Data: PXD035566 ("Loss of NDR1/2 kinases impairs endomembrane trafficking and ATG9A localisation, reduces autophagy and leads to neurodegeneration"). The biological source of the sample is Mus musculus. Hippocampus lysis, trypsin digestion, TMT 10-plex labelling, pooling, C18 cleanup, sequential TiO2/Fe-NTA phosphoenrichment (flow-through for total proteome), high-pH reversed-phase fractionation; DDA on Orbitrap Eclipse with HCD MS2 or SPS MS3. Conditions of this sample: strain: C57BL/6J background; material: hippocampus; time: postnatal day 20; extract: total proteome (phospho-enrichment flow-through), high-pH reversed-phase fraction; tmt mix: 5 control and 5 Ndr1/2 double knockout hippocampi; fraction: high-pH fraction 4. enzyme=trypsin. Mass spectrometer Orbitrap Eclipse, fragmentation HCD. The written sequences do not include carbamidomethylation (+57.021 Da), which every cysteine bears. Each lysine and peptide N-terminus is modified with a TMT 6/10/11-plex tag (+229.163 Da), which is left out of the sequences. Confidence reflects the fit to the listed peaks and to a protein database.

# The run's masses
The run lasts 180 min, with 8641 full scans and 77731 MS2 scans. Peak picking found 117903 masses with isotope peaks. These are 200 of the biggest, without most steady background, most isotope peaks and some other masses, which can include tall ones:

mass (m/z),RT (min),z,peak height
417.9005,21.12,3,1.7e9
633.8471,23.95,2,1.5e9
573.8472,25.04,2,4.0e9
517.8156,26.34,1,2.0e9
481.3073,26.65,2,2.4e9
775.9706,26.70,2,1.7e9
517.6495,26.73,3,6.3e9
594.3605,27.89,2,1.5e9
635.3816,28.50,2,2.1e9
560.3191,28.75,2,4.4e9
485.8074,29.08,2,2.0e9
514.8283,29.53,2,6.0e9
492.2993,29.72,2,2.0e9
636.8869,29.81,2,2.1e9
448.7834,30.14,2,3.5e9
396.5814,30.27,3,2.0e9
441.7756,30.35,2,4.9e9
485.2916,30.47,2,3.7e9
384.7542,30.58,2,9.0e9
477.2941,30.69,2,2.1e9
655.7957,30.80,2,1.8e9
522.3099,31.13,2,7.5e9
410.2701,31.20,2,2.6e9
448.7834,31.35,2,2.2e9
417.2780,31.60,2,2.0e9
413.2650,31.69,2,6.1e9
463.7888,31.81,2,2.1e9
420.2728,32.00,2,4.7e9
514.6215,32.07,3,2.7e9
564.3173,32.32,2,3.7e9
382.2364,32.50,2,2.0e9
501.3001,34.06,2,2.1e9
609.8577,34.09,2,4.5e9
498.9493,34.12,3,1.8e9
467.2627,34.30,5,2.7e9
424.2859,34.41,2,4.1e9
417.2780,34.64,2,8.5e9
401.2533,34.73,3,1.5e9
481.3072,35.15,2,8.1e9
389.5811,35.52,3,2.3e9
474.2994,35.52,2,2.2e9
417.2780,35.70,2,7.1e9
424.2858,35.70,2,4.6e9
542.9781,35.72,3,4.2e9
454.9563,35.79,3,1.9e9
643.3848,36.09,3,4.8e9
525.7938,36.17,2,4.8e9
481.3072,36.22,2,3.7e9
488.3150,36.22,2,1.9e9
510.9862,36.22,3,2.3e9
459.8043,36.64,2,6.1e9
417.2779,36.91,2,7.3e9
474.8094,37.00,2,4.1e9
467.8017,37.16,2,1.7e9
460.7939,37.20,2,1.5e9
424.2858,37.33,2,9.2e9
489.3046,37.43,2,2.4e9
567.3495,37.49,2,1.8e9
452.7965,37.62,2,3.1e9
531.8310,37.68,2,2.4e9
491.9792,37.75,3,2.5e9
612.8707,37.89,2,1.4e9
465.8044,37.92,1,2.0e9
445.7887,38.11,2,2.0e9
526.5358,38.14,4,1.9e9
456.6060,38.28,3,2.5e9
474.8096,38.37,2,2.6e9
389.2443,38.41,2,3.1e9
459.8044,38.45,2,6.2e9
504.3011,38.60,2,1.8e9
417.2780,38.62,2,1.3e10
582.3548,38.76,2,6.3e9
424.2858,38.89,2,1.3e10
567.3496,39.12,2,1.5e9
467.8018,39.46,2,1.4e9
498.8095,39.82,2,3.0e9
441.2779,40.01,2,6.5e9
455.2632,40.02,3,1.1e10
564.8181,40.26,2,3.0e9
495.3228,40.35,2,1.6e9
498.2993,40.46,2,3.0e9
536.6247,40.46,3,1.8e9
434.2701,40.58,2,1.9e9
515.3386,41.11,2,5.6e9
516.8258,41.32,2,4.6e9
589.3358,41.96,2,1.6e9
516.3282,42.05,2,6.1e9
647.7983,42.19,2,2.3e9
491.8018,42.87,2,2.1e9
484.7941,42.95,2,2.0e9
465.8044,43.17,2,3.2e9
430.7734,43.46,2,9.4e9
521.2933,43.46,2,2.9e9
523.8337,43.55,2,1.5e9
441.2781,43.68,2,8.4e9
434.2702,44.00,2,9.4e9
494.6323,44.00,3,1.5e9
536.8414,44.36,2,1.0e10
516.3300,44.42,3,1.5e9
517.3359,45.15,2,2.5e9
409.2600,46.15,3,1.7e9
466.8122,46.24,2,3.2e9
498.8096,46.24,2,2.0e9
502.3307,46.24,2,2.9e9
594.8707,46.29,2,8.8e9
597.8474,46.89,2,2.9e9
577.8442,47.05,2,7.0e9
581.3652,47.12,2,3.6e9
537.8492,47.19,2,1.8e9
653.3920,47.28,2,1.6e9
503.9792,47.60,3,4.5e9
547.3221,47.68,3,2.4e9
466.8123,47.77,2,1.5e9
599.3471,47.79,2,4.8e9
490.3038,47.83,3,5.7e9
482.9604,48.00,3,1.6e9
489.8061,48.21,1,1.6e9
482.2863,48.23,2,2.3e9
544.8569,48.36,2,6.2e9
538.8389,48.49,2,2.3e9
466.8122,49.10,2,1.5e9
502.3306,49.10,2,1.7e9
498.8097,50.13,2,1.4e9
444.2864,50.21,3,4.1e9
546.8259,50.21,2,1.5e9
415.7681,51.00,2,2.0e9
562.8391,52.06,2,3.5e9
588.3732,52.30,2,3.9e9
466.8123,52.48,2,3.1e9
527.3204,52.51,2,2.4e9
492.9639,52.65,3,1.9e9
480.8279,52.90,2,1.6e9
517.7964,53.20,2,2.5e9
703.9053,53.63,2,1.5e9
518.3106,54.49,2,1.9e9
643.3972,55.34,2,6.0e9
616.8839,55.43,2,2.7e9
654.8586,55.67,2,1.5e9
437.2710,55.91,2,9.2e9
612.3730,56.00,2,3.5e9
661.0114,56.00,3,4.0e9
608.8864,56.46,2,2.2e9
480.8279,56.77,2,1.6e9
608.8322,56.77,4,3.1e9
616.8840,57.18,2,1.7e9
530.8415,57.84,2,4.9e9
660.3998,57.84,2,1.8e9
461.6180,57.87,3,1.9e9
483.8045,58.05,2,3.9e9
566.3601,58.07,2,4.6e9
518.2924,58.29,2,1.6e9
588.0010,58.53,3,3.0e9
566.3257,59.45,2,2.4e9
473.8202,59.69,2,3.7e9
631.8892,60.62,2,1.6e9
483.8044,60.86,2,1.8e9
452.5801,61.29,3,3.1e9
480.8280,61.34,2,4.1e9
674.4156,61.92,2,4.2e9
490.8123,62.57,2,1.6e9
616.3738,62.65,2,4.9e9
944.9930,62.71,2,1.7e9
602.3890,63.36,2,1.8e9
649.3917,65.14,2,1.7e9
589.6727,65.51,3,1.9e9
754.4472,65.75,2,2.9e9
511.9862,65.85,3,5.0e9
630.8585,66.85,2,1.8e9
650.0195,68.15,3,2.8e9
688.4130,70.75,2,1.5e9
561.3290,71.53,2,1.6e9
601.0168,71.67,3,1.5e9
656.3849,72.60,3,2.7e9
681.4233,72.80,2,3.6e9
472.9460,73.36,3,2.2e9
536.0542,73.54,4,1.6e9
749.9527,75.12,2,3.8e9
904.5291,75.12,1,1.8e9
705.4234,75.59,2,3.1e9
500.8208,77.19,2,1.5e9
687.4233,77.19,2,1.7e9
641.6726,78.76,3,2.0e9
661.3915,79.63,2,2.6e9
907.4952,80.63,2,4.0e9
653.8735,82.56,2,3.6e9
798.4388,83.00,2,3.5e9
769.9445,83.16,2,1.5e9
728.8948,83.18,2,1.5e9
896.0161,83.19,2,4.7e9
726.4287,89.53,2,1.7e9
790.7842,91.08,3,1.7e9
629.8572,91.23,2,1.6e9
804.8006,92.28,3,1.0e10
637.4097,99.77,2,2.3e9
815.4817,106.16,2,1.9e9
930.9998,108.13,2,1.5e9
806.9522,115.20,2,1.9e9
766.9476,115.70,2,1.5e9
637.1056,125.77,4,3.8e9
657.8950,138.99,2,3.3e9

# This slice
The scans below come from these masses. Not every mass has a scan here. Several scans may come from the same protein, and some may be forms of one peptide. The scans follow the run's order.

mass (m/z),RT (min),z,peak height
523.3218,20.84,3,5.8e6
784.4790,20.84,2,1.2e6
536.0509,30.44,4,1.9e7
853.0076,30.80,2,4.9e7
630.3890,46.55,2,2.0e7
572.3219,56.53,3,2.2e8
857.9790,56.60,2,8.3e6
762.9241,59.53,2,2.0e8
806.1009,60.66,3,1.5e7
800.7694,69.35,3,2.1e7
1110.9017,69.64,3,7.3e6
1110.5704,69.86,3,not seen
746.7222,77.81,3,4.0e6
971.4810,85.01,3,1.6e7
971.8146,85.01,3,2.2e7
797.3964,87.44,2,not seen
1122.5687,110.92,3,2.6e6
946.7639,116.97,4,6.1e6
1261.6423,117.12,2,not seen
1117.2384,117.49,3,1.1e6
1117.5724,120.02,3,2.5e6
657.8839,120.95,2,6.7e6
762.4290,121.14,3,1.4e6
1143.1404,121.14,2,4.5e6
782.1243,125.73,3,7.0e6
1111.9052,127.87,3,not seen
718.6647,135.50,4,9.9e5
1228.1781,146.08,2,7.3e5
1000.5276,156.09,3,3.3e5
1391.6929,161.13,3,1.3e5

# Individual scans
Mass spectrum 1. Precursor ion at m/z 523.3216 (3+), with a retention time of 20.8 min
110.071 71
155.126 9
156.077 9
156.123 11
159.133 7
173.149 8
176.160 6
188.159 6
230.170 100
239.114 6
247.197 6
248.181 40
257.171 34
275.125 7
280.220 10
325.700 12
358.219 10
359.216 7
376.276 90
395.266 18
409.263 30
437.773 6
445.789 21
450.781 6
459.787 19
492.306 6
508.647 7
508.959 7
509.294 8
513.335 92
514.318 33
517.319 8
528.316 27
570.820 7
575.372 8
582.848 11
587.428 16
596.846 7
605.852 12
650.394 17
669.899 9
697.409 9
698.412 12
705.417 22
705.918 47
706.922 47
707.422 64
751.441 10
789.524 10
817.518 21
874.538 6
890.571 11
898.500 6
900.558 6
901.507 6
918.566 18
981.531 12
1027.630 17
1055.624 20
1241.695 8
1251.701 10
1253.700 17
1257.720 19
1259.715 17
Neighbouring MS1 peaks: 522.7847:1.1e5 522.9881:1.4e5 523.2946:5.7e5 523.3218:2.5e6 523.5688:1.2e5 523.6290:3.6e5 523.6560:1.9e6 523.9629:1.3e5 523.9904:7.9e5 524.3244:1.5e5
Rank 1: KTETHHK
Confidence in the match: very high
Alternatives: -
From: Histone H2A type 1-K (H2ac15, Q8CGP7)
Fragment ions: 110.071 [H immonium], 230.170 [cleaved tag], 239.114 [internal TH], 257.171 [y2++], 275.125 [internal HH], 325.700 [y3++], 376.276 [y1], 409.263 [b3++], 450.781 [b4-H2O++], 459.787 [b4++], 513.335 [y2], 517.319 [precursor-H2O+++], 528.316 [b5++], 587.428 [b1], 596.846 [b6++], 650.394 [y3], 751.441 [y4], 789.524 [a3], 817.518 [b3], 890.571 [a4], 900.558 [b4-H2O], 918.566 [b4], 981.531 [y6], 1027.630 [a5], 1055.624 [b5]

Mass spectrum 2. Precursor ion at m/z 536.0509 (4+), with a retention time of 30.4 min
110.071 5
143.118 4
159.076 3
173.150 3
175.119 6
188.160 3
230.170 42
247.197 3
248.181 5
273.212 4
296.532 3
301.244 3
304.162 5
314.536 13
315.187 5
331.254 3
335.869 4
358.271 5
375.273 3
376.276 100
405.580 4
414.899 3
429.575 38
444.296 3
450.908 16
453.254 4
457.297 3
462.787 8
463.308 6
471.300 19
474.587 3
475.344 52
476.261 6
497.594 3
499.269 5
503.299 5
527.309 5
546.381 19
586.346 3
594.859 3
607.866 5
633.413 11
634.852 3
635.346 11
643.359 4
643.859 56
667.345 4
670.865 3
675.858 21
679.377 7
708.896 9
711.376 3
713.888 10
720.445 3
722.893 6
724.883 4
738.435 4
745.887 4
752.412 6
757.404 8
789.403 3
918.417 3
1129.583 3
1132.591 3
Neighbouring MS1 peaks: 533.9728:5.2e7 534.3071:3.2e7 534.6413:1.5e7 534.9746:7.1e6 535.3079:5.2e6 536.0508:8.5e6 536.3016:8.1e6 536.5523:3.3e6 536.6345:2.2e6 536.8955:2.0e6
Rank 1: RKM(+15.99)DETDASSAVK
Confidence in the match: very high
Alternatives: -
From: TAR DNA-binding protein 43 (Tardbp, Q921F2)
Fragment ions: 159.076 [internal AS], 230.170 [cleaved tag], 335.869 [b4+++], 376.276 [y1], 450.908 [b7+++], 474.587 [b8+++], 475.344 [y2], 503.299 [b4++], 546.381 [y3], 633.413 [y4], 667.345 [b7-NH3++], 675.858 [b7++], 711.376 [b8++], 720.445 [y5], 745.887 [b9-H2O++], 789.403 [b10-H2O++]

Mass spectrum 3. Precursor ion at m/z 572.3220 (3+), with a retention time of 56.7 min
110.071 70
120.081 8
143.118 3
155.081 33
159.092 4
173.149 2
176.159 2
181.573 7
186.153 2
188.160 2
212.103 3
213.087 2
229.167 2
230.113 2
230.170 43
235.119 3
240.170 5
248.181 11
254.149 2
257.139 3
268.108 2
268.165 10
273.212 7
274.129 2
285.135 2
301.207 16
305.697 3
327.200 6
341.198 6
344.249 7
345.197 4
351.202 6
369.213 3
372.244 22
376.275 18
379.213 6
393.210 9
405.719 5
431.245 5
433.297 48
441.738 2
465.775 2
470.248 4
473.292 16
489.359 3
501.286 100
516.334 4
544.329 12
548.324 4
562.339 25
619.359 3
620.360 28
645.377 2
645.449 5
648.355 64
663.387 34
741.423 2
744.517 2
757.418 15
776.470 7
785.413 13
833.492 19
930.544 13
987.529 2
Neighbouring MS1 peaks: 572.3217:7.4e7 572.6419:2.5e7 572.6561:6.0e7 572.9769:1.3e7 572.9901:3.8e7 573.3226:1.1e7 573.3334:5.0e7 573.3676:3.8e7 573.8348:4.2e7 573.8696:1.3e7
Rank 1: AAEFHPGLTEGK
Confidence in the match: very high
Alternatives: -
From: Microtubule-associated protein (Map4, E9PZ43)
Fragment ions: 110.071 [H immonium], 120.081 [F immonium], 155.081 [internal PG], 230.170 [cleaved tag], 235.119 [internal HP], 257.139 [internal FH-CO], 268.165 [internal PGL], 273.212 [a1], 285.135 [internal FH], 301.207 [b1], 344.249 [a2], 369.213 [internal PGLT], 372.244 [b2], 376.275 [y1], 393.210 [b5++], 433.297 [y2], 441.738 [b6++], 465.775 [y7++], 470.248 [b7++], 473.292 [a3], 501.286 [b3], 544.329 [y3-H2O], 562.339 [y3], 620.360 [a4], 645.377 [y4-H2O], 648.355 [b4], 663.387 [y4], 757.418 [a5], 776.470 [y5], 785.413 [b5], 833.492 [y6], 930.544 [y7]

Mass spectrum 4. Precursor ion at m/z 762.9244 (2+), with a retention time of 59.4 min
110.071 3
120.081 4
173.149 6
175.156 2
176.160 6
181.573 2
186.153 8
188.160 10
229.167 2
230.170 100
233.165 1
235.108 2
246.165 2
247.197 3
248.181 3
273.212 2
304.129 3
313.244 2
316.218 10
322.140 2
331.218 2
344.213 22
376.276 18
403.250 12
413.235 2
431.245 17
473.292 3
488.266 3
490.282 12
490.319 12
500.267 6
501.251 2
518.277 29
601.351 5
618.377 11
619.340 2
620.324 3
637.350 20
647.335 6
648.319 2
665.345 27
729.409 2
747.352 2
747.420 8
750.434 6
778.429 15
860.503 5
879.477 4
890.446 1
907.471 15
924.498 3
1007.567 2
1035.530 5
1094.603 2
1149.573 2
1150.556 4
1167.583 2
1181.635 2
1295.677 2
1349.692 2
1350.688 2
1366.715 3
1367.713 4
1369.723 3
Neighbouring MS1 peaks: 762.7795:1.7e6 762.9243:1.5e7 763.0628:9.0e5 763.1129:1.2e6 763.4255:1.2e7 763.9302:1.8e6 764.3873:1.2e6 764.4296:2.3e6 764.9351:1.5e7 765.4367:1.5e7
Rank 1: NSSFLEQNK
Confidence in the match: very high
Alternatives: -
From: Microtubule-associated protein (Map4, E9PZ43)
Fragment ions: 120.081 [F immonium], 230.170 [cleaved tag], 235.108 [internal SF], 304.129 [internal SSF-H2O], 316.218 [a1], 322.140 [internal SSF], 344.213 [b1], 376.276 [y1], 403.250 [a2], 413.235 [b2-H2O], 431.245 [b2], 473.292 [y2-NH3], 490.282 [a3], 490.319 [y2], 500.267 [b3-H2O], 501.251 [b3-NH3], 518.277 [b3], 601.351 [y3-NH3], 618.377 [y3], 637.350 [a4], 647.335 [b4-H2O], 648.319 [b4-NH3], 665.345 [b4], 729.409 [y4-H2O], 747.420 [y4], 750.434 [a5], 778.429 [b5], 860.503 [y5], 879.477 [a6], 890.446 [b6-NH3], 907.471 [b6], 1007.567 [y6], 1035.530 [b7], 1094.603 [y7], 1149.573 [b8], 1181.635 [y8]

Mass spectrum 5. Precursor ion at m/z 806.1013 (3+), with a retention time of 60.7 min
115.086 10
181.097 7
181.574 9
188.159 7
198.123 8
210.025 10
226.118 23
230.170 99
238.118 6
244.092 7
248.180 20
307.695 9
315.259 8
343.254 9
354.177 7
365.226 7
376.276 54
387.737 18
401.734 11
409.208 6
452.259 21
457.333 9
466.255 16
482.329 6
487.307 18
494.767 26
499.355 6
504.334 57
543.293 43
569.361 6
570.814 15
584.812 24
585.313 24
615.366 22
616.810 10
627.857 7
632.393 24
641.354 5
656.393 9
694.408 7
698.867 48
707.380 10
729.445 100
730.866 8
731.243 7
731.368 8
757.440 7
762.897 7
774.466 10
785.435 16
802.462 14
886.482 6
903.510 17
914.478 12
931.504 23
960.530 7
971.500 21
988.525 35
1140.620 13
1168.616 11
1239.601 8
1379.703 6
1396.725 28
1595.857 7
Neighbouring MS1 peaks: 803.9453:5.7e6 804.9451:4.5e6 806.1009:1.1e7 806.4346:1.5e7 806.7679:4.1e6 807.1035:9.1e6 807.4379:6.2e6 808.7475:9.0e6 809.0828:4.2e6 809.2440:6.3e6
Rank 1: LRSSEEGPM(+15.99)LDQVPQQK
Confidence in the match: very high
Alternatives: -
From: Microtubule-associated protein (Map4, E9PZ43)
Fragment ions: 198.123 [internal PQ-CO], 226.118 [internal PQ], 230.170 [cleaved tag], 244.092 [internal DQ], 315.259 [a1], 343.254 [b1], 354.177 [internal PQQ], 365.226 [y4++], 376.276 [y1], 401.734 [b5++], 466.255 [b6++], 482.329 [b2-NH3], 487.307 [y2-NH3], 494.767 [b7++], 499.355 [b2], 504.334 [y2], 543.293 [b8++], 569.361 [b3-NH3], 615.366 [y3-NH3], 616.810 [b9++], 632.393 [y3], 656.393 [b4-NH3], 729.445 [y4], 730.866 [b11++], 731.368 [b11++ 13C], 774.466 [a5], 785.435 [b5-NH3], 802.462 [b5], 903.510 [a6], 914.478 [b6-NH3], 931.504 [b6], 960.530 [a7], 971.500 [b7-NH3], 988.525 [b7], 1168.616 [b9-CH4SO], 1396.725 [b11-CH4SO]

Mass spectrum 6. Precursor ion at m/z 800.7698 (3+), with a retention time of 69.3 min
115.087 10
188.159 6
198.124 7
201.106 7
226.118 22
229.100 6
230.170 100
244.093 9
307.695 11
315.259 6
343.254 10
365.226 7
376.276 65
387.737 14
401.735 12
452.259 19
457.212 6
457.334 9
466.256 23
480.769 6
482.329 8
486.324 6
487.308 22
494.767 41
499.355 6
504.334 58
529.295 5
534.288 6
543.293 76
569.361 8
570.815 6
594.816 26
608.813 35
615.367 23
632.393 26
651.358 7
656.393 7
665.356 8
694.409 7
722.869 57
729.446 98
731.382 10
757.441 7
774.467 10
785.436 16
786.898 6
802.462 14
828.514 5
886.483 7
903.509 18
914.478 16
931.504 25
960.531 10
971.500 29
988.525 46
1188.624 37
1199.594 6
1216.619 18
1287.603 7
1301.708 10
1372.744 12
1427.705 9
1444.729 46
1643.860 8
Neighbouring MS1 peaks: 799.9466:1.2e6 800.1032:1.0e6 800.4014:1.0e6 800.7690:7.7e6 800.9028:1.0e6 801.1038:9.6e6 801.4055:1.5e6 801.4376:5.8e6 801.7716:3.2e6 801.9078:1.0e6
Compared with scan 5, the neutral mass is about 15.99 Da lighter. Recurring here: scan 5's b7, b7++, b8++, y1, y2, y3, y4 and y4++. Moved by the same mass, divided by the ion's charge: scan 5's b9++ to 608.813, b11++ to 722.869.
Rank 1: LRSSEEGPMLDQVPQQK
Confidence in the match: very high
Alternatives: -
From: Microtubule-associated protein (Map4, E9PZ43)
Fragment ions: 198.124 [internal PQ-CO], 201.106 [internal PM-CO], 226.118 [internal PQ], 229.100 [internal PM], 230.170 [cleaved tag], 244.093 [internal DQ], 315.259 [a1], 343.254 [b1], 365.226 [y4++], 376.276 [y1], 401.735 [b5++], 457.212 [internal PMLD], 466.256 [b6++], 482.329 [b2-NH3], 486.324 [y2-H2O], 487.308 [y2-NH3], 494.767 [b7++], 499.355 [b2], 504.334 [y2], 534.288 [b8-H2O++], 543.293 [b8++], 569.361 [b3-NH3], 608.813 [b9++], 615.367 [y3-NH3], 632.393 [y3], 656.393 [b4-NH3], 665.356 [b10++], 722.869 [b11++], 729.446 [y4], 774.467 [a5], 785.436 [b5-NH3], 786.898 [b12++], 802.462 [b5], 828.514 [y5], 903.509 [a6], 914.478 [b6-NH3], 931.504 [b6], 960.531 [a7], 971.500 [b7-NH3], 988.525 [b7], 1188.624 [a9], 1199.594 [b9-NH3], 1216.619 [b9], 1427.705 [b11-NH3], 1444.729 [b11]

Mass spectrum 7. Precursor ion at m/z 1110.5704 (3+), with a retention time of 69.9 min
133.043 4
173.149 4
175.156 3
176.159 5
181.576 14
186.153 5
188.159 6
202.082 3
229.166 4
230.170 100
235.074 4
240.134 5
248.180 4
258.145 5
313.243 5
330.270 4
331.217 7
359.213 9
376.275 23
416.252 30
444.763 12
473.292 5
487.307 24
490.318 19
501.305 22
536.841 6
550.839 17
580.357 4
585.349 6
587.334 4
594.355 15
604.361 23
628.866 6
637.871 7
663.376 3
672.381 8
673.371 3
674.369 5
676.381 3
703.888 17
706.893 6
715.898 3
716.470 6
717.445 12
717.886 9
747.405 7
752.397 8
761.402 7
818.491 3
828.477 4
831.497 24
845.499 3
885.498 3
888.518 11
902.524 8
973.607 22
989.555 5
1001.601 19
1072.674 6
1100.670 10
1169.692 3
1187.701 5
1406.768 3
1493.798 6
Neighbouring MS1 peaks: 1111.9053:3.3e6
Rank 1: EKN(+0.98)GLVSSCSVTGVM(+15.99)SDNSGQLNNK
Confidence in the match: very high
Alternatives: -
From: Microtubule-associated protein (Map4, E9PZ43)
Fragment ions: 133.043 [C(cam) immonium], 202.082 [internal NS], 230.170 [cleaved tag], 235.074 [internal M(+15.99)S], 240.134 [internal VTG-H2O], 258.145 [internal VTG], 331.217 [a1], 359.213 [b1], 376.275 [y1], 416.252 [b3++], 444.763 [b4++], 473.292 [y2-NH3], 490.318 [y2], 501.305 [b5++], 550.839 [b6++], 585.349 [b7-H2O++], 587.334 [y3-NH3], 594.355 [b7++], 604.361 [y3], 628.866 [b8-H2O++], 637.871 [b8++], 716.470 [b2], 717.445 [y4], 717.886 [b9++], 752.397 [b10-H2O++], 761.402 [b10++], 828.477 [y5-NH3], 831.497 [b3], 845.499 [y5], 885.498 [y6-NH3], 888.518 [b4], 902.524 [y6], 973.607 [a5], 989.555 [y7], 1001.601 [b5], 1072.674 [a6], 1100.670 [b6], 1169.692 [b7-H2O], 1187.701 [b7]

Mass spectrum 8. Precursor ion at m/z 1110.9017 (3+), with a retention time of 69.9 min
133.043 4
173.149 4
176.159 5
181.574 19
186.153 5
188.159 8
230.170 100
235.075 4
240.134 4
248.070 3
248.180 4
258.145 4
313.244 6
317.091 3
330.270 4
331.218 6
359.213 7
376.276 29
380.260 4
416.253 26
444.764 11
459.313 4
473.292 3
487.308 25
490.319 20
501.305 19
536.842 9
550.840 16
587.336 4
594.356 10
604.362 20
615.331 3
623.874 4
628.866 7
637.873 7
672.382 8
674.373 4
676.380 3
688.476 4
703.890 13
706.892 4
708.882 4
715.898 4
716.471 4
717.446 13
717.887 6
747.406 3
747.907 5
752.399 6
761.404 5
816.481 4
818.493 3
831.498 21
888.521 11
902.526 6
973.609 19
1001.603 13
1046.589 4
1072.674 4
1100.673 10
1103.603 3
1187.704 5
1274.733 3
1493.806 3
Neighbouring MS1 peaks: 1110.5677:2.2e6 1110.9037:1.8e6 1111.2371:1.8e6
Rank 1: EKN(+0.98)GLVSSCSVTGVM(+15.99)SDNSGQLNNK isolated at M+1
Confidence in the match: high
Alternatives: -
From: Microtubule-associated protein (Map4, E9PZ43)
Fragment ions: 133.043 [C(cam) immonium], 230.170 [cleaved tag], 235.075 [internal M(+15.99)S], 240.134 [internal VTG-H2O], 248.070 [internal SC], 258.145 [internal VTG], 331.218 [a1], 359.213 [b1], 376.276 [y1], 416.253 [b3++], 444.764 [b4++], 473.292 [y2-NH3], 490.319 [y2], 501.305 [b5++], 550.840 [b6++], 587.336 [y3-NH3], 594.356 [b7++], 604.362 [y3], 628.866 [b8-H2O++], 637.873 [b8++], 688.476 [a2], 708.882 [b9-H2O++], 716.471 [b2], 717.446 [y4], 717.887 [b9++], 752.399 [b10-H2O++], 761.404 [b10++], 831.498 [b3], 888.521 [b4], 902.526 [y6], 973.609 [a5], 1001.603 [b5], 1072.674 [a6], 1100.673 [b6], 1103.603 [y8], 1187.704 [b7], 1274.733 [b8]

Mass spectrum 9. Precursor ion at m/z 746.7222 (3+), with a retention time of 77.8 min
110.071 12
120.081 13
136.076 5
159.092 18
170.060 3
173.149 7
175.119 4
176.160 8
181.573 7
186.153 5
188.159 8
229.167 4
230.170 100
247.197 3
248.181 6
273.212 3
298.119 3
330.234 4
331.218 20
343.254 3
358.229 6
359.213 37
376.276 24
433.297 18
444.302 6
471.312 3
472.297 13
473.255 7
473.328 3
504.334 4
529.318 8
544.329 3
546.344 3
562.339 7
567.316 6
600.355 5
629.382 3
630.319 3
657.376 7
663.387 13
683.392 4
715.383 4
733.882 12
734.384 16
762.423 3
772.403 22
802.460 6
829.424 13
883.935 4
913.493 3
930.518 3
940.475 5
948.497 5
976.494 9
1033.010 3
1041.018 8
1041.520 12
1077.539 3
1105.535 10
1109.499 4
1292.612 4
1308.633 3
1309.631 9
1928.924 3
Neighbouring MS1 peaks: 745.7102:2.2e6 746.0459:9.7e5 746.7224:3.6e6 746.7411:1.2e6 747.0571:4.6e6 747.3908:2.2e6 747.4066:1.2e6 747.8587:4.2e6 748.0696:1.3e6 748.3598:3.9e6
Rank 1: EIGQDGFEWQRTEGK
Confidence in the match: very high
Alternatives: -
From: Microtubule-associated protein (Map4, E9PZ43)
Fragment ions: 120.081 [F immonium], 159.092 [W immonium], 230.170 [cleaved tag], 331.218 [a1], 359.213 [b1], 376.276 [y1], 433.297 [y2], 444.302 [a2], 472.297 [b2], 529.318 [b3], 544.329 [y3-H2O], 562.339 [y3], 567.316 [y7++], 629.382 [a4], 657.376 [b4], 663.387 [y4], 733.882 [y10++], 734.384 [y10++ 13C], 772.403 [b5], 802.460 [y5-NH3], 829.424 [b6], 883.935 [y13++], 930.518 [y6-NH3], 940.475 [y14++], 948.497 [a7], 976.494 [b7], 1077.539 [a8], 1105.535 [b8]

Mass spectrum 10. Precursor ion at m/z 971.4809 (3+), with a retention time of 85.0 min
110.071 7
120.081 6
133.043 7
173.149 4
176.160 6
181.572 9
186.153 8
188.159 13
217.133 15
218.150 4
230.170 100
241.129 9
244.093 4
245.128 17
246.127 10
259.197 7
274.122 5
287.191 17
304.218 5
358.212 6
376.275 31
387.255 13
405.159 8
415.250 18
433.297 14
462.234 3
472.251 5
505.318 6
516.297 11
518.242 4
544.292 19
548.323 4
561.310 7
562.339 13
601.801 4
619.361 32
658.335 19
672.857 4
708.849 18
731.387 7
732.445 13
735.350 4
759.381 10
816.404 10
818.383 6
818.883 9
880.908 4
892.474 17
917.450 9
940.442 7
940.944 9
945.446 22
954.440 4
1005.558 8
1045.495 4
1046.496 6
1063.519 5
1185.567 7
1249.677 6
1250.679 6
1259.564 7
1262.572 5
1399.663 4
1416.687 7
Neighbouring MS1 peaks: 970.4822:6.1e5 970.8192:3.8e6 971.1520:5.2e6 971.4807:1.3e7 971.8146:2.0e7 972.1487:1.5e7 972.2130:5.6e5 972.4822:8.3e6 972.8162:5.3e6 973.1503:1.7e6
Rank 1: GQENTGETRVDSCPFICLGGEK
Confidence in the match: very high
Alternatives: -
From: Microtubule-associated protein (Map4, E9PZ43)
Fragment ions: 120.081 [F immonium], 133.043 [C(cam) immonium], 217.133 [internal PF-CO], 230.170 [cleaved tag], 244.093 [internal EN], 245.128 [internal PF], 246.127 [internal IC-CO], 259.197 [a1], 274.122 [internal IC], 287.191 [b1], 358.212 [y5-NH3++], 376.275 [y1], 387.255 [a2], 405.159 [internal CPF], 415.250 [b2], 472.251 [internal TRVD], 505.318 [y2], 516.297 [a3], 518.242 [internal CPFI], 544.292 [b3], 562.339 [y3], 601.801 [b9++], 619.361 [y4], 658.335 [b4], 708.849 [b11++], 731.387 [a5], 732.445 [y5], 759.381 [b5], 816.404 [b6], 880.908 [b14++], 892.474 [y6], 917.450 [a7], 945.446 [b7], 954.440 [b15++], 1005.558 [y7], 1046.496 [b8], 1185.567 [b9-NH3], 1249.677 [y9], 1250.679 [y9 13C], 1399.663 [b11-NH3], 1416.687 [b11]

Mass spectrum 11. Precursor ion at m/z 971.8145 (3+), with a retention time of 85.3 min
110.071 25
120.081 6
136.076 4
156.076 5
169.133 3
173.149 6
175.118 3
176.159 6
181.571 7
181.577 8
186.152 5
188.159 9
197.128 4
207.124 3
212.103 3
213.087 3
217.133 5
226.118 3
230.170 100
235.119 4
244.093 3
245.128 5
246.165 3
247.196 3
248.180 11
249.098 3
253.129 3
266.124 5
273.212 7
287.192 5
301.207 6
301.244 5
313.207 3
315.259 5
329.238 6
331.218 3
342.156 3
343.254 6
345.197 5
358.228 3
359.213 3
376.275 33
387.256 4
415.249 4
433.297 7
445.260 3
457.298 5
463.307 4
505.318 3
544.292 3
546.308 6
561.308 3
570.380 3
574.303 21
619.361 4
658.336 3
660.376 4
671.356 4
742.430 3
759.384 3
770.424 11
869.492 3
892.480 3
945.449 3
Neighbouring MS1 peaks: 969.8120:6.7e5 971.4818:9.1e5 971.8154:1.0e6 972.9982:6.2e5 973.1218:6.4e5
Rank 1: GQENTGETRVDSCPFICLGGEK isolated at M+1
Confidence in the match: high
Alternatives: -
From: Microtubule-associated protein (Map4, E9PZ43)
Fragment ions: 120.081 [F immonium], 230.170 [cleaved tag], 287.192 [b1], 376.275 [y1], 387.256 [a2], 415.249 [b2], 505.318 [y2], 544.292 [b3], 619.361 [y4], 658.336 [b4], 759.384 [b5], 892.480 [y6], 945.449 [b7]

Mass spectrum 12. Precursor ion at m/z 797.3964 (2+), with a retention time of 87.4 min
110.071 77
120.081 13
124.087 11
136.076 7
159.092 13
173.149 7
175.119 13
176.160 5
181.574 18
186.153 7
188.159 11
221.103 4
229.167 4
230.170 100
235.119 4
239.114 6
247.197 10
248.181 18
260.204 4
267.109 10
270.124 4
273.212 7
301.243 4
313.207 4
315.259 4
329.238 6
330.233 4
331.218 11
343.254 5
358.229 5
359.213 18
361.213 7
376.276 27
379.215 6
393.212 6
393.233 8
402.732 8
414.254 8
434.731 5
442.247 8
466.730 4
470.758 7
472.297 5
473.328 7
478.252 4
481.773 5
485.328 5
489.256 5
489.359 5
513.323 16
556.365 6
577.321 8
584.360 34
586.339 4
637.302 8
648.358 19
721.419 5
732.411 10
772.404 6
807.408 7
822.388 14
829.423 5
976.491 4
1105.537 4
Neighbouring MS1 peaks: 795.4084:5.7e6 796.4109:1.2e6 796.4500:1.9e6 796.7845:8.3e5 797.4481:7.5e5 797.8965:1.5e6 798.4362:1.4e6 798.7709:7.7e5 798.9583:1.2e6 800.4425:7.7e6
Relative to scan 9, this peptide measures about 644.37 Da lighter. Shared peaks include that scan's b1, b2, b5, b6, b7 and b8.
Rank 1: EIGQDGFEWQR
Confidence in the match: very high
Alternatives: -
From: Microtubule-associated protein (Map4, E9PZ43)
Fragment ions: 120.081 [F immonium], 159.092 [W immonium], 175.119 [y1], 230.170 [cleaved tag], 331.218 [a1], 359.213 [b1], 472.297 [b2], 489.256 [y3], 772.404 [b5], 822.388 [y6], 829.423 [b6], 976.491 [b7], 1105.537 [b8]

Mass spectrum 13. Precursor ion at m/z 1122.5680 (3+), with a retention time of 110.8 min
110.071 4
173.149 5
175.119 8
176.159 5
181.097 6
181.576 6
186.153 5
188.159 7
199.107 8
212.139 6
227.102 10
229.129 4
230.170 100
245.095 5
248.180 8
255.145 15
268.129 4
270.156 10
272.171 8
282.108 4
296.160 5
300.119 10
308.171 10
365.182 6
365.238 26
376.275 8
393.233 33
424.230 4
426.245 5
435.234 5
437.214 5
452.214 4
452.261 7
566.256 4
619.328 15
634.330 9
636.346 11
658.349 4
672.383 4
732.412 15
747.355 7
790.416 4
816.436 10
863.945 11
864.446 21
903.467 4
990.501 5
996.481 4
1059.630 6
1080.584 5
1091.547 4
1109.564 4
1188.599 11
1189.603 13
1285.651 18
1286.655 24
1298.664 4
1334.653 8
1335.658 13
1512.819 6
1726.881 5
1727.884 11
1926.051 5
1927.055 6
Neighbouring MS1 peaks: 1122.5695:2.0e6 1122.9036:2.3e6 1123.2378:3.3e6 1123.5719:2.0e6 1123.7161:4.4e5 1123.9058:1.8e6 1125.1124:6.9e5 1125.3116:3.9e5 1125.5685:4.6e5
Rank 1: YPELPAREELPSDLLPPTSSPM(+15.99)PSPM(+15.99)PR
Confidence in the match: low
Alternatives: -
From: Microtubule-associated protein (Map4, E9PZ43), if the peptide is right
Fragment ions: 175.119 [y1], 230.170 [cleaved tag], 255.145 [y2-NH3], 272.171 [y2], 282.108 [internal PSD-H2O], 296.160 [internal PPT], 300.119 [internal PSD], 365.238 [a1], 393.233 [b1], 452.261 [y4-CH4SO], 619.328 [b3], 636.346 [y6-CH4SO], 732.412 [b4], 863.945 [b13++], 864.446 [b13++ 13C], 1726.881 [b13]

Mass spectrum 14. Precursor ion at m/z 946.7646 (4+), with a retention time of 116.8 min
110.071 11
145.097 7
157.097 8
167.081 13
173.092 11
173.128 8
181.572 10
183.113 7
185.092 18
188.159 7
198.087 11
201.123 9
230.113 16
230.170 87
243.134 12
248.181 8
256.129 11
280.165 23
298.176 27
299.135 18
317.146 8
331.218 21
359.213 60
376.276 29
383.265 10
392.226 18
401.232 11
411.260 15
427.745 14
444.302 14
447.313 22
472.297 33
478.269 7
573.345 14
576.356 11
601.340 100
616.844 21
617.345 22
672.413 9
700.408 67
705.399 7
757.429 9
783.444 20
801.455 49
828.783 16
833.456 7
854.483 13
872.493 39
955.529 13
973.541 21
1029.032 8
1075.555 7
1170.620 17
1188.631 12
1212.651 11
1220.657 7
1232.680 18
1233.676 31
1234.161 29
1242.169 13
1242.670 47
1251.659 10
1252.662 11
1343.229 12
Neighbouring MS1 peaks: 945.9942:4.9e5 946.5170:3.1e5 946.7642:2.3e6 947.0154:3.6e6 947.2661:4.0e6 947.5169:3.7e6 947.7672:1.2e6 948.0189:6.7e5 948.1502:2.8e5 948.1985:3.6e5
Rank 1: EIEVTATQSIPSLLLEETPRDGVSRQEEAK
Confidence in the match: very high
Alternatives: -
From: Microtubule-associated protein (Map4, E9PZ43)
Fragment ions: 145.097 [internal TA-CO], 157.097 [internal GV], 167.081 [internal PS-H2O], 173.092 [internal TA], 173.128 [internal VT-CO], 183.113 [internal VT-H2O], 185.092 [internal PS], 201.123 [internal VT], 230.113 [internal TQ], 230.170 [cleaved tag], 243.134 [internal IE], 280.165 [y3-NH3++], 298.176 [internal SIP], 299.135 [internal TQS-H2O], 317.146 [internal TQS], 331.218 [a1], 359.213 [b1], 376.276 [y1], 411.260 [internal IPSL], 444.302 [a2], 447.313 [y2], 472.297 [b2], 573.345 [a3], 576.356 [y3], 601.340 [b3], 616.844 [y9++], 617.345 [y9++ 13C], 672.413 [a4], 700.408 [b4], 705.399 [y4], 783.444 [b5-H2O], 801.455 [b5], 833.456 [y5], 854.483 [b6-H2O], 872.493 [b6], 955.529 [b7-H2O], 973.541 [b7], 1170.620 [b9-H2O], 1188.631 [b9], 1232.680 [y9], 1242.169 [y20++]

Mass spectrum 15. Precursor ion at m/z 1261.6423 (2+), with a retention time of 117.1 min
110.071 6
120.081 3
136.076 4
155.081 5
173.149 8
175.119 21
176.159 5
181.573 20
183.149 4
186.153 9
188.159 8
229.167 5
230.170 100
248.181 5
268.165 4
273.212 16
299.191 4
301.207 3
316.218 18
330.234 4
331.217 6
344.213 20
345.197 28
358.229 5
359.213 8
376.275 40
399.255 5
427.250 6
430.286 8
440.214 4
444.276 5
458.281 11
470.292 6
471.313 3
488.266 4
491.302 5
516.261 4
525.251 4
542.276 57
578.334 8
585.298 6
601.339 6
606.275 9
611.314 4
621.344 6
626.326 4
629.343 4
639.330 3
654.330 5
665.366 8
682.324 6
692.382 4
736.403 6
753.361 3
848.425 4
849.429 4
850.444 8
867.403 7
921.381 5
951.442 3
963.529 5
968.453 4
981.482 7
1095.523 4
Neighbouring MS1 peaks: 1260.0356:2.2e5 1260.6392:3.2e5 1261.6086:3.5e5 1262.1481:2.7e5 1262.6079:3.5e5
Rank 1: NM(+15.99)DPLNDNVTSLLNASSDK
Confidence in the match: very high
Alternatives: -
From: Myosin-11 (Myh11, O08638)
Fragment ions: 230.170 [cleaved tag], 316.218 [a1], 344.213 [b1], 376.275 [y1], 427.250 [b2-CH4SO], 440.214 [internal DPLN], 491.302 [y2], 542.276 [b3-CH4SO], 578.334 [y3], 606.275 [b3], 639.330 [b4-CH4SO], 665.366 [y4], 736.403 [y5], 850.444 [y6], 963.529 [y7], 981.482 [b7-CH4SO], 1095.523 [b8-CH4SO]

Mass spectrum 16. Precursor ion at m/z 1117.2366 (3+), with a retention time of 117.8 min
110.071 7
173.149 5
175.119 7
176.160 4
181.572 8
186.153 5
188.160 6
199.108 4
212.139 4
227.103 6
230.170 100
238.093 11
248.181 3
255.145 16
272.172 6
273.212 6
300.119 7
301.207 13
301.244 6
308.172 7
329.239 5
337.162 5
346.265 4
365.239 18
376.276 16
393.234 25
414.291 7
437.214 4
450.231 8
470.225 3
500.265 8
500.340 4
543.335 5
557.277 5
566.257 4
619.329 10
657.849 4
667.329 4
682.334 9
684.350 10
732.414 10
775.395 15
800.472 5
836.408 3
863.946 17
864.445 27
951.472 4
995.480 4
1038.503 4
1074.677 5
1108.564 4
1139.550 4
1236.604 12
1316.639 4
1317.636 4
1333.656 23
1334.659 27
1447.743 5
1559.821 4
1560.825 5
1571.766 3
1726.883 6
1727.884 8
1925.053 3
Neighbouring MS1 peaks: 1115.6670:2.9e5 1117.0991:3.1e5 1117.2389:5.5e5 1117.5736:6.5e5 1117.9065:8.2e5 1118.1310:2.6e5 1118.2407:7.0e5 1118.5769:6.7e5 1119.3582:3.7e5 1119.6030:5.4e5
Rank 1: YPELPAREELPSDLLPPTSSPM(+15.99)PSPMPR
Confidence in the match: high
Alternatives: -
From: Microtubule-associated protein (Map4, E9PZ43)
Fragment ions: 175.119 [y1], 230.170 [cleaved tag], 255.145 [y2-NH3], 272.172 [y2], 300.119 [internal PSD], 365.239 [a1], 393.234 [b1], 470.225 [internal PPTSS], 500.265 [y4], 619.329 [b3], 657.849 [b9++], 667.329 [y6-NH3], 684.350 [y6], 732.414 [b4], 863.946 [b13++], 864.445 [y8-CH4SO], 951.472 [y9-CH4SO], 1038.503 [y10-CH4SO], 1139.550 [y11-CH4SO], 1236.604 [y12-CH4SO], 1333.656 [y13-CH4SO], 1334.659 [y13-CH4SO 13C], 1559.821 [y15-CH4SO], 1560.825 [y15-CH4SO 13C], 1726.883 [b13], 1727.884 [b13 13C]

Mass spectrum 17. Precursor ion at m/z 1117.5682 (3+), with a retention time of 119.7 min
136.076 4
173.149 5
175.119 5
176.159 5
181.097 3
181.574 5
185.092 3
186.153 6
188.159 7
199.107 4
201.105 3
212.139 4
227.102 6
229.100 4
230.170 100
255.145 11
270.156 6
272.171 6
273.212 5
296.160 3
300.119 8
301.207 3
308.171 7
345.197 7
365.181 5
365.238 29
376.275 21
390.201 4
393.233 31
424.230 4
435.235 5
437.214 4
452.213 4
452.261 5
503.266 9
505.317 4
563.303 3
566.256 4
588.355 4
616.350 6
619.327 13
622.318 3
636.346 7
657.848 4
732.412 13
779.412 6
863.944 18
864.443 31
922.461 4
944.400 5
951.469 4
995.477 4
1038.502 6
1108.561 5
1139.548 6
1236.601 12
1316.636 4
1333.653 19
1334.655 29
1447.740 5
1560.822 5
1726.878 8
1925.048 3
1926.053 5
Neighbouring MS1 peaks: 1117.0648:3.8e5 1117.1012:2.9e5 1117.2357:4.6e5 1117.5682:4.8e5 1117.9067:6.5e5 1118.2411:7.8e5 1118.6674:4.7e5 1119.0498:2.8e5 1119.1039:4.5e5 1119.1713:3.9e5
Rank 1: YPELPAREELPSDLLPPTSSPM(+15.99)PSPMPR isolated at M+1
Confidence in the match: low
Alternatives: YPELPAREELPSDLLPPTSSPMPSPM(+15.99)PR isolated at M+1 (very low)
From: Microtubule-associated protein (Map4, E9PZ43), if the peptide is right
Fragment ions, assuming the first: 136.076 [Y immonium], 175.119 [y1], 230.170 [cleaved tag], 255.145 [y2-NH3], 272.171 [y2], 296.160 [internal PPT], 300.119 [internal PSD], 365.238 [a1], 393.233 [b1], 619.327 [b3], 657.848 [b9++], 732.412 [b4], 863.944 [b13++], 864.443 [y8-CH4SO], 951.469 [y9-CH4SO], 1038.502 [y10-CH4SO], 1139.548 [y11-CH4SO], 1236.601 [y12-CH4SO], 1333.653 [y13-CH4SO], 1334.655 [y13-CH4SO 13C], 1726.878 [b13]

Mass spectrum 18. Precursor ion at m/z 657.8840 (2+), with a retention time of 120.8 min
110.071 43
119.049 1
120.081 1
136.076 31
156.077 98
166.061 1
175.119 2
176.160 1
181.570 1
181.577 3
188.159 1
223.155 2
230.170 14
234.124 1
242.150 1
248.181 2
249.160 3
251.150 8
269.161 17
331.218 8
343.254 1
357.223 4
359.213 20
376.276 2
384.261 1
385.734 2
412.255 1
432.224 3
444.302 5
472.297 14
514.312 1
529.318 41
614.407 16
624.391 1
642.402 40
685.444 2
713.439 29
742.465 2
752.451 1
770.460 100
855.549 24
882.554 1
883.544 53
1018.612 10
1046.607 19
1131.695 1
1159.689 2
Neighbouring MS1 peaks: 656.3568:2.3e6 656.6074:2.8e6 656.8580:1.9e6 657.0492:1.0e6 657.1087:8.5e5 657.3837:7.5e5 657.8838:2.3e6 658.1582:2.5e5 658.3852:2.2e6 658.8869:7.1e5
Rank 1: ELGIAGLYLH
Confidence in the match: very high
Alternatives: -
From: Microtubule-associated protein (Map4, E9PZ43)
Fragment ions: 110.071 [H immonium], 136.076 [Y immonium], 156.077 [y1], 230.170 [cleaved tag], 242.150 [internal GIA], 251.150 [y2-H2O], 269.161 [y2], 331.218 [a1], 359.213 [b1], 432.224 [y3], 444.302 [a2], 472.297 [b2], 529.318 [b3], 614.407 [a4], 624.391 [b4-H2O], 642.402 [b4], 685.444 [a5], 713.439 [b5], 742.465 [a6], 752.451 [b6-H2O], 770.460 [b6], 855.549 [a7], 883.544 [b7], 1018.612 [a8], 1046.607 [b8], 1131.695 [a9], 1159.689 [b9]

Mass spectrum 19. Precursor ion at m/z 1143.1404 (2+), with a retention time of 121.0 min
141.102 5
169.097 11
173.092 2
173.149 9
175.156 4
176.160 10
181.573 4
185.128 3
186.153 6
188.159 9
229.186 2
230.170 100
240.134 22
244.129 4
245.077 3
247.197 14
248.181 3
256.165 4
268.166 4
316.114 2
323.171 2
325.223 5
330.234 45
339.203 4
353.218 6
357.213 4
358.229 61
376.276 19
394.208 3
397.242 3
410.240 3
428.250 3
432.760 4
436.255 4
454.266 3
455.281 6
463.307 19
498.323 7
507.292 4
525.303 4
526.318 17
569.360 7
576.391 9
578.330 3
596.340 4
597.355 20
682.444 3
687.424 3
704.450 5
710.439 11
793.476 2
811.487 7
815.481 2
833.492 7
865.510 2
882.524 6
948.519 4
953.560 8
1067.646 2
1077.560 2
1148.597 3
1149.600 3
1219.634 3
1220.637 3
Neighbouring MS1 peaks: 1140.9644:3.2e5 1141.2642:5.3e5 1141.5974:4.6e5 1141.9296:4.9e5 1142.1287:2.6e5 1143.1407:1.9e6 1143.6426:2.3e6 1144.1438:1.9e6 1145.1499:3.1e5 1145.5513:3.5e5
Rank 1: QPAALTAALAAEDEQLSK
Confidence in the match: very high
Alternatives: -
From: Microtubule-associated protein (Map4, E9PZ43)
Fragment ions: 141.102 [internal PA-CO], 169.097 [internal PA], 173.092 [internal TA], 185.128 [internal AL], 230.170 [cleaved tag], 240.134 [internal PAA], 244.129 [internal TAA], 245.077 [internal ED], 256.165 [internal AAL], 316.114 [internal AED], 330.234 [a1], 353.218 [internal PAAL], 357.213 [internal AALT], 358.229 [b1], 376.276 [y1], 454.266 [internal PAALT], 455.281 [b2], 463.307 [y2], 498.323 [a3], 525.303 [internal PAALTA], 526.318 [b3], 569.360 [a4], 576.391 [y3], 597.355 [b4], 682.444 [a5], 687.424 [y4-NH3], 704.450 [y4], 710.439 [b5], 793.476 [b6-H2O], 811.487 [b6], 815.481 [y5-H2O], 833.492 [y5], 882.524 [b7], 948.519 [y6], 953.560 [b8], 1077.560 [y7], 1148.597 [y8], 1149.600 [y8 13C], 1219.634 [y9], 1220.637 [y9 13C]

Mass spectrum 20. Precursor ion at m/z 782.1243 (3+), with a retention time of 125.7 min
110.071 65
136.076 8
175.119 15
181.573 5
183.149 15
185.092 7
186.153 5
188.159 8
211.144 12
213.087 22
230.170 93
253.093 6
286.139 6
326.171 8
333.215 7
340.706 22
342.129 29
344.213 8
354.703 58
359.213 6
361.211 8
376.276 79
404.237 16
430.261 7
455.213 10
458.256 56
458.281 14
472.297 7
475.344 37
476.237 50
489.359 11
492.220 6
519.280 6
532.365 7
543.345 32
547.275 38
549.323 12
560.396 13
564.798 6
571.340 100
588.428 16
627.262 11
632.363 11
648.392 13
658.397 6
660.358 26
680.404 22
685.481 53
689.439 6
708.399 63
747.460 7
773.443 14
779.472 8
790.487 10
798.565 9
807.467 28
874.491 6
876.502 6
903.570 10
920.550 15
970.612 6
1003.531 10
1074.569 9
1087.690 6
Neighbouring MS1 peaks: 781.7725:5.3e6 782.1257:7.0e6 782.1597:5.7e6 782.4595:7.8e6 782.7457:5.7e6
Rank 1: NNLHVLPDELGDLPLVK
Confidence in the match: very high
Alternatives: -
From: Leucine-rich repeat and calponin homology domain-containing protein 2 (Lrch2, Q3UMG5)
Fragment ions: 110.071 [H immonium], 183.149 [internal LP-CO], 185.092 [internal PD-CO], 211.144 [internal LP], 213.087 [internal PD], 230.170 [cleaved tag], 286.139 [internal LGD], 326.171 [internal LPD], 342.129 [internal PDE], 344.213 [b1], 354.703 [b4++], 376.276 [y1], 404.237 [b5++], 430.261 [a2], 455.213 [internal LPDE], 458.256 [b2], 475.344 [y2], 543.345 [a3], 571.340 [b3], 588.428 [y3], 627.262 [internal PDELGD], 680.404 [a4], 685.481 [y4], 708.399 [b4], 779.472 [a5], 798.565 [y5], 807.467 [b5], 920.550 [b6], 970.612 [y7]
Looks chimeric with: MDAILTEAIK, charge 2, m/z 781.96; its peaks: 476.237 [b2], 489.359 [y2], 547.275 [b3], 560.396 [y3], 660.358 [b4], 689.439 [y4], 773.443 [b5], 790.487 [y5], 874.491 [b6], 903.570 [y6], 1003.531 [b7], 1074.569 [b8], 1087.690 [y8]

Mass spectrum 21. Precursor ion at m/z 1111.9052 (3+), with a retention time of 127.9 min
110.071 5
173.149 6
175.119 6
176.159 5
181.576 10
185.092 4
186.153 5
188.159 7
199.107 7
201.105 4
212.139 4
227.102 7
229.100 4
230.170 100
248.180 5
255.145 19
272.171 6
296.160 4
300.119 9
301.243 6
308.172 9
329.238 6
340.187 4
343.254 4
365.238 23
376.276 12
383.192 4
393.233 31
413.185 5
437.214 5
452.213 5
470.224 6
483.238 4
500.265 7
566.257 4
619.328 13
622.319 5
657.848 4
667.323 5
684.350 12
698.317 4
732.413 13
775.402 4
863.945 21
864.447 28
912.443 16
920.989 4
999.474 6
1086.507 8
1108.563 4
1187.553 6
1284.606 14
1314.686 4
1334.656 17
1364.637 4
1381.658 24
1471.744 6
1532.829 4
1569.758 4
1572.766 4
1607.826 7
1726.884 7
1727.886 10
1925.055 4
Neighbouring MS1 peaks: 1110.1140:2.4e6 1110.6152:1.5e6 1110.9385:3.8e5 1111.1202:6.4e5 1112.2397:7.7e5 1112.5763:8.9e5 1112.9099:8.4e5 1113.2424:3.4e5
Against scan 16, this peptide measures about 15.99 Da lighter. The peaks in common include that scan's b4, b9++, b13, b13++, y1, y2, y4 and y6.
Rank 1: YPELPAREELPSDLLPPTSSPMPSPMPR
Confidence in the match: very high
Alternatives: -
From: Microtubule-associated protein (Map4, E9PZ43)
Fragment ions: 175.119 [y1], 185.092 [internal PS], 199.107 [internal PT], 201.105 [internal PM-CO], 227.102 [internal PE], 229.100 [internal PM], 230.170 [cleaved tag], 255.145 [y2-NH3], 272.171 [y2], 296.160 [internal PPT], 300.119 [internal PSD], 340.187 [internal PEL], 365.238 [a1], 383.192 [internal PPTS], 393.233 [b1], 413.185 [internal SPMP], 470.224 [internal PPTSS], 483.238 [y4-NH3], 500.265 [y4], 619.328 [b3], 657.848 [b9++], 667.323 [y6-NH3], 684.350 [y6], 732.413 [b4], 863.945 [b13++], 864.447 [b13++ 13C], 912.443 [y8], 999.474 [y9], 1086.507 [y10], 1187.553 [y11], 1284.606 [y12], 1314.686 [b9], 1364.637 [y13-NH3], 1381.658 [y13], 1607.826 [y15], 1726.884 [b13], 1727.886 [b13 13C]

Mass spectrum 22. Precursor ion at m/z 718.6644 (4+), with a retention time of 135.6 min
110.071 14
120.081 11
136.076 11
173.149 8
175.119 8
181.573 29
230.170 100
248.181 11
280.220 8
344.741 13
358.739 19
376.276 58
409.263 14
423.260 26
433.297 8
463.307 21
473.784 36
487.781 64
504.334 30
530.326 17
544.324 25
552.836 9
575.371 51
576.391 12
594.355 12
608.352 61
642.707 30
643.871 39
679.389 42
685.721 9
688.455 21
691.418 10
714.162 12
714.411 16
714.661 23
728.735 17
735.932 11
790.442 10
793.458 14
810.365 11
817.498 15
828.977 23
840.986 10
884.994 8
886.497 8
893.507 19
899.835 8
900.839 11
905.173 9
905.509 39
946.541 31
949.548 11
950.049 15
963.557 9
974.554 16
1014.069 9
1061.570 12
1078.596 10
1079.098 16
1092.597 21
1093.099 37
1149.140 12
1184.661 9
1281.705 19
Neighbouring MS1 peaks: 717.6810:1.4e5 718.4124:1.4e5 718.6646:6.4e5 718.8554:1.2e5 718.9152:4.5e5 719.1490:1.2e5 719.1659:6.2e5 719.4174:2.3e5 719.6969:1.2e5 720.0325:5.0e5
Rank 1: KEEELQAALARLDEEIAQK
Confidence in the match: very high
Alternatives: -
From: Myosin-11 (Myh11, O08638)
Fragment ions: 230.170 [cleaved tag], 358.739 [b2++], 376.276 [y1], 423.260 [b3++], 487.781 [b4++], 504.334 [y2], 544.324 [b5++], 575.371 [y3], 608.352 [b6++], 642.707 [b13+++], 643.871 [b7++], 679.389 [b8++], 685.721 [b14+++], 688.455 [y4], 714.162 [precursor-H2O++++], 714.411 [precursor-NH3++++], 714.661 [precursor-NH3++++ 13C], 728.735 [b15+++], 735.932 [b9++], 793.458 [y12++], 817.498 [y5], 828.977 [y13++], 840.986 [b11-NH3++], 946.541 [y6], 949.548 [y15++], 950.049 [y15++ 13C], 963.557 [b13++], 974.554 [b4], 1014.069 [y16++], 1061.570 [y7], 1078.596 [y17++], 1079.098 [y17++ 13C], 1092.597 [b15++], 1093.099 [b15++ 13C], 1149.140 [b16++], 1184.661 [b17++]

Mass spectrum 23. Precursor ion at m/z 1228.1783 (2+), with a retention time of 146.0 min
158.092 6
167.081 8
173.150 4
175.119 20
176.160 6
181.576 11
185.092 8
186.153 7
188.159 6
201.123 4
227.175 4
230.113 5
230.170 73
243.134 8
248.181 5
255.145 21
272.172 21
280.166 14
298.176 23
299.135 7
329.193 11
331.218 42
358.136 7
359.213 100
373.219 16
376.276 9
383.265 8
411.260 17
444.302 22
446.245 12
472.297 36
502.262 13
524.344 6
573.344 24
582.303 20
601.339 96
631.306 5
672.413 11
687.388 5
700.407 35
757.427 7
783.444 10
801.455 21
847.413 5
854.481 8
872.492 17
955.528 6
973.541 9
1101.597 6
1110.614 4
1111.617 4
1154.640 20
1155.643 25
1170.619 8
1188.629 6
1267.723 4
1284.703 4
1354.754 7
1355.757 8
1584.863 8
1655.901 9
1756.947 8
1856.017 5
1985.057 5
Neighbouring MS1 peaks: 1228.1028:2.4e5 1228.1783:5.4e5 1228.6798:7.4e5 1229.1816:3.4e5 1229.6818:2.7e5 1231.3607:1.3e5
Relative to scan 14, this peptide measures about 1328.69 Da lighter. Shared peaks include that scan's b1, b2, b3, b4, b5, b6, b7 and b9.
Rank 1: EIEVTATQSIPSLLLEETPR
Confidence in the match: very high
Alternatives: -
From: Microtubule-associated protein (Map4, E9PZ43)
Fragment ions: 158.092 [y1-NH3], 167.081 [internal PS-H2O], 175.119 [y1], 185.092 [internal PS], 201.123 [internal VT], 227.175 [internal LL], 230.113 [internal TQ], 230.170 [cleaved tag], 243.134 [internal IE], 255.145 [y2-NH3], 272.172 [y2], 280.166 [internal SIP-H2O], 298.176 [internal SIP], 331.218 [a1], 359.213 [b1], 373.219 [y3], 411.260 [internal IPSL], 444.302 [a2], 472.297 [b2], 502.262 [y4], 524.344 [internal PSLLL], 573.344 [a3], 601.339 [b3], 631.306 [y5], 672.413 [a4], 700.407 [b4], 783.444 [b5-H2O], 801.455 [b5], 854.481 [b6-H2O], 872.492 [b6], 955.528 [b7-H2O], 973.541 [b7], 1101.597 [b8], 1154.640 [y10], 1155.643 [y10 13C], 1170.619 [b9-H2O], 1188.629 [b9], 1267.723 [y11], 1354.754 [y12], 1355.757 [y12 13C]

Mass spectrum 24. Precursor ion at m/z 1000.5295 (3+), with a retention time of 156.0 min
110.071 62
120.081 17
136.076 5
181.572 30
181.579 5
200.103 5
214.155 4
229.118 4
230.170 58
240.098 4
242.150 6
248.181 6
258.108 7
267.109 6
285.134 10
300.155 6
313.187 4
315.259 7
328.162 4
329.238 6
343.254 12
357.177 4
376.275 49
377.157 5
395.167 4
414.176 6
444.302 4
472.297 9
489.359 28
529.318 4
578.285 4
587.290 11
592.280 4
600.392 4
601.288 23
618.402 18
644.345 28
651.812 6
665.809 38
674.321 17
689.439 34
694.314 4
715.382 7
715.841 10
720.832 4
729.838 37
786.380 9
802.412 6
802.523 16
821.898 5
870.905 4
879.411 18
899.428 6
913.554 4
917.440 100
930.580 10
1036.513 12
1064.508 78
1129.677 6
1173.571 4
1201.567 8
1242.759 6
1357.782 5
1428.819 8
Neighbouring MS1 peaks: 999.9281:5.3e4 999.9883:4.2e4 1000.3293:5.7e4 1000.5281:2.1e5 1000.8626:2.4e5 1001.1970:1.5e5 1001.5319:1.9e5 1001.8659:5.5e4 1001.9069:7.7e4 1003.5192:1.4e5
Rank 1: LEGDASDFHEQIADLQAQIAELK
Confidence in the match: very high
Alternatives: -
From: Myosin-11 (Myh11, O08638)
Fragment ions: 110.071 [H immonium], 120.081 [F immonium], 200.103 [internal QA], 214.155 [internal QI-CO], 229.118 [internal DL], 230.170 [cleaved tag], 240.098 [internal EQ-H2O], 242.150 [internal QI], 258.108 [internal EQ], 267.109 [internal HE], 285.134 [internal FH], 300.155 [internal IAD], 313.187 [internal QIA], 315.259 [a1], 328.162 [internal QAQ], 343.254 [b1], 357.177 [internal DLQ], 376.275 [y1], 377.157 [internal HEQ-H2O], 395.167 [internal HEQ], 414.176 [internal FHE], 444.302 [a2], 472.297 [b2], 489.359 [y2], 529.318 [b3], 592.280 [b9-H2O++], 600.392 [y3-H2O], 601.288 [b9++], 618.402 [y3], 644.345 [b4], 665.809 [b10++], 689.439 [y4], 715.382 [b5], 720.832 [b11-H2O++], 729.838 [b11++], 786.380 [b12++], 802.412 [b6], 802.523 [y5], 821.898 [b13++], 870.905 [b14-NH3++], 879.411 [b14++], 899.428 [b7-H2O], 913.554 [y6-NH3], 917.440 [b7], 930.580 [y6], 1036.513 [a8], 1064.508 [b8], 1129.677 [y8], 1173.571 [a9], 1201.567 [b9], 1242.759 [y9], 1357.782 [y10], 1428.819 [y11]

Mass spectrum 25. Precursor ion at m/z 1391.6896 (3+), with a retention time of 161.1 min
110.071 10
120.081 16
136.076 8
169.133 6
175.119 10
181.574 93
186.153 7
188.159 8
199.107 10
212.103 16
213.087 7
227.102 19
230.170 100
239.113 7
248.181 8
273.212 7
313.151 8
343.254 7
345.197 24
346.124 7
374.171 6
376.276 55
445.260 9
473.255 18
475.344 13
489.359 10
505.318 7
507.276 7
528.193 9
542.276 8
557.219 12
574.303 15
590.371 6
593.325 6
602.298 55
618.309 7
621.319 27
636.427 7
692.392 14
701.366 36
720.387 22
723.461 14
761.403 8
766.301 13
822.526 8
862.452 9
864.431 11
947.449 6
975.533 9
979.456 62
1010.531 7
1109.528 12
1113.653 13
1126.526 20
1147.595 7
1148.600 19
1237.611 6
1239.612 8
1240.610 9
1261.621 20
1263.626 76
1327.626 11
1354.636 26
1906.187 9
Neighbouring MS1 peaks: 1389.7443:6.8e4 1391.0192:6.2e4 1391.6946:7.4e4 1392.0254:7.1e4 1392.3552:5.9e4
Rank 1: DQEVYDFIDPNTEDVAVPEEGDTHIGSFVSFLK isolated at M+2
Confidence in the match: high
Alternatives: -
From: Leucine-rich repeat and calponin homology domain-containing protein 2 (Lrch2, Q3UMG5)
Fragment ions: 110.071 [H immonium], 120.081 [F immonium], 136.076 [Y immonium], 230.170 [cleaved tag], 313.151 [internal PNT], 345.197 [b1], 346.124 [internal TED], 376.276 [y1], 445.260 [a2], 473.255 [b2], 489.359 [y2], 528.193 [internal PEEGD], 557.219 [internal PNTED], 574.303 [a3], 602.298 [b3], 636.427 [y3], 701.366 [b4], 723.461 [y4], 822.526 [y5], 864.431 [b5], 979.456 [b6], 1113.653 [y8], 1126.526 [b7], 1239.612 [b8], 1240.610 [b8 13C], 1354.636 [b9]

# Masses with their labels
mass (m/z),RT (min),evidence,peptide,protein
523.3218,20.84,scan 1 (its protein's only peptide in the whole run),KTETHHK,H2ac15 (rests on one peptide)
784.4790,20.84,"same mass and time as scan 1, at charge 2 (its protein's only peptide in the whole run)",KTETHHK,H2ac15 (rests on one peptide)
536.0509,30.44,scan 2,RKM(+15.99)DETDASSAVK,Tardbp
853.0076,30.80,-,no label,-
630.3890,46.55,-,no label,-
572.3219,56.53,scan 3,AAEFHPGLTEGK,Map4
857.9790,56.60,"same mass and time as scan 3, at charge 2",AAEFHPGLTEGK,Map4
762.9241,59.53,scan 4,NSSFLEQNK,Map4
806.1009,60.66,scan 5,LRSSEEGPM(+15.99)LDQVPQQK,Map4
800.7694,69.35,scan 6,LRSSEEGPMLDQVPQQK,Map4
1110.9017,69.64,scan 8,EKN(+0.98)GLVSSCSVTGVM(+15.99)SDNSGQLNNK isolated at M+1,Map4
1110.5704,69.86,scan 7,EKN(+0.98)GLVSSCSVTGVM(+15.99)SDNSGQLNNK,Map4
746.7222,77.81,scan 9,EIGQDGFEWQRTEGK,Map4
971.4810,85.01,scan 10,GQENTGETRVDSCPFICLGGEK,Map4
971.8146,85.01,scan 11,GQENTGETRVDSCPFICLGGEK isolated at M+1,Map4
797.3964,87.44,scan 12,EIGQDGFEWQR,Map4
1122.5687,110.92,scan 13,YPELPAREELPSDLLPPTSSPM(+15.99)PSPM(+15.99)PR (uncertain),"Map4, if the peptide is right"
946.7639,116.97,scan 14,EIEVTATQSIPSLLLEETPRDGVSRQEEAK,Map4
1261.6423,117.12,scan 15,NM(+15.99)DPLNDNVTSLLNASSDK,Myh11
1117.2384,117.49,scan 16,YPELPAREELPSDLLPPTSSPM(+15.99)PSPMPR,Map4
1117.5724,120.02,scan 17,YPELPAREELPSDLLPPTSSPM(+15.99)PSPMPR isolated at M+1 (uncertain),"Map4, if the peptide is right"
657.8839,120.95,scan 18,ELGIAGLYLH,Map4
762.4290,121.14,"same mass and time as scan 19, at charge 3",QPAALTAALAAEDEQLSK,Map4
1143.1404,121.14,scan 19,QPAALTAALAAEDEQLSK,Map4
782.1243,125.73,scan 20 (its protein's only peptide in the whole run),NNLHVLPDELGDLPLVK,Lrch2 (rests on one peptide)
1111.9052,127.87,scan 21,YPELPAREELPSDLLPPTSSPMPSPMPR,Map4
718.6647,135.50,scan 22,KEEELQAALARLDEEIAQK,Myh11
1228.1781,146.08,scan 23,EIEVTATQSIPSLLLEETPR,Map4
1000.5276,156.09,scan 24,LEGDASDFHEQIADLQAQIAELK,Myh11
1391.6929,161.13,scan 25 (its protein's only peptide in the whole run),DQEVYDFIDPNTEDVAVPEEGDTHIGSFVSFLK isolated at M+2,Lrch2 (rests on one peptide)

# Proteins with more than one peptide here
- Scans 3, 4, 5, 6, 7, 8, 9, 10, 11, 12, 14, 16, 18, 19, 21 and 23: 12 peptides of Microtubule-associated protein (Map4, E9PZ43). These scans cover residues 7-24, 37-51, 72-80, 130-141, 205-229, 274-290, 315-342, 409-418, 433-454 and 464-493 of its 933 residues. Scans 13 and 17 may belong here too.
- Scans 15, 22 and 24: 3 peptides of Myosin-11 (Myh11, O08638). These scans cover residues 595-613, 1060-1082 and 1088-1106 of its 1972 residues.
- Scans 20 and 25: 2 peptides of Leucine-rich repeat and calponin homology domain-containing protein 2 (Lrch2, Q3UMG5). These scans cover residues 243-259 and 408-440 of its 773 residues.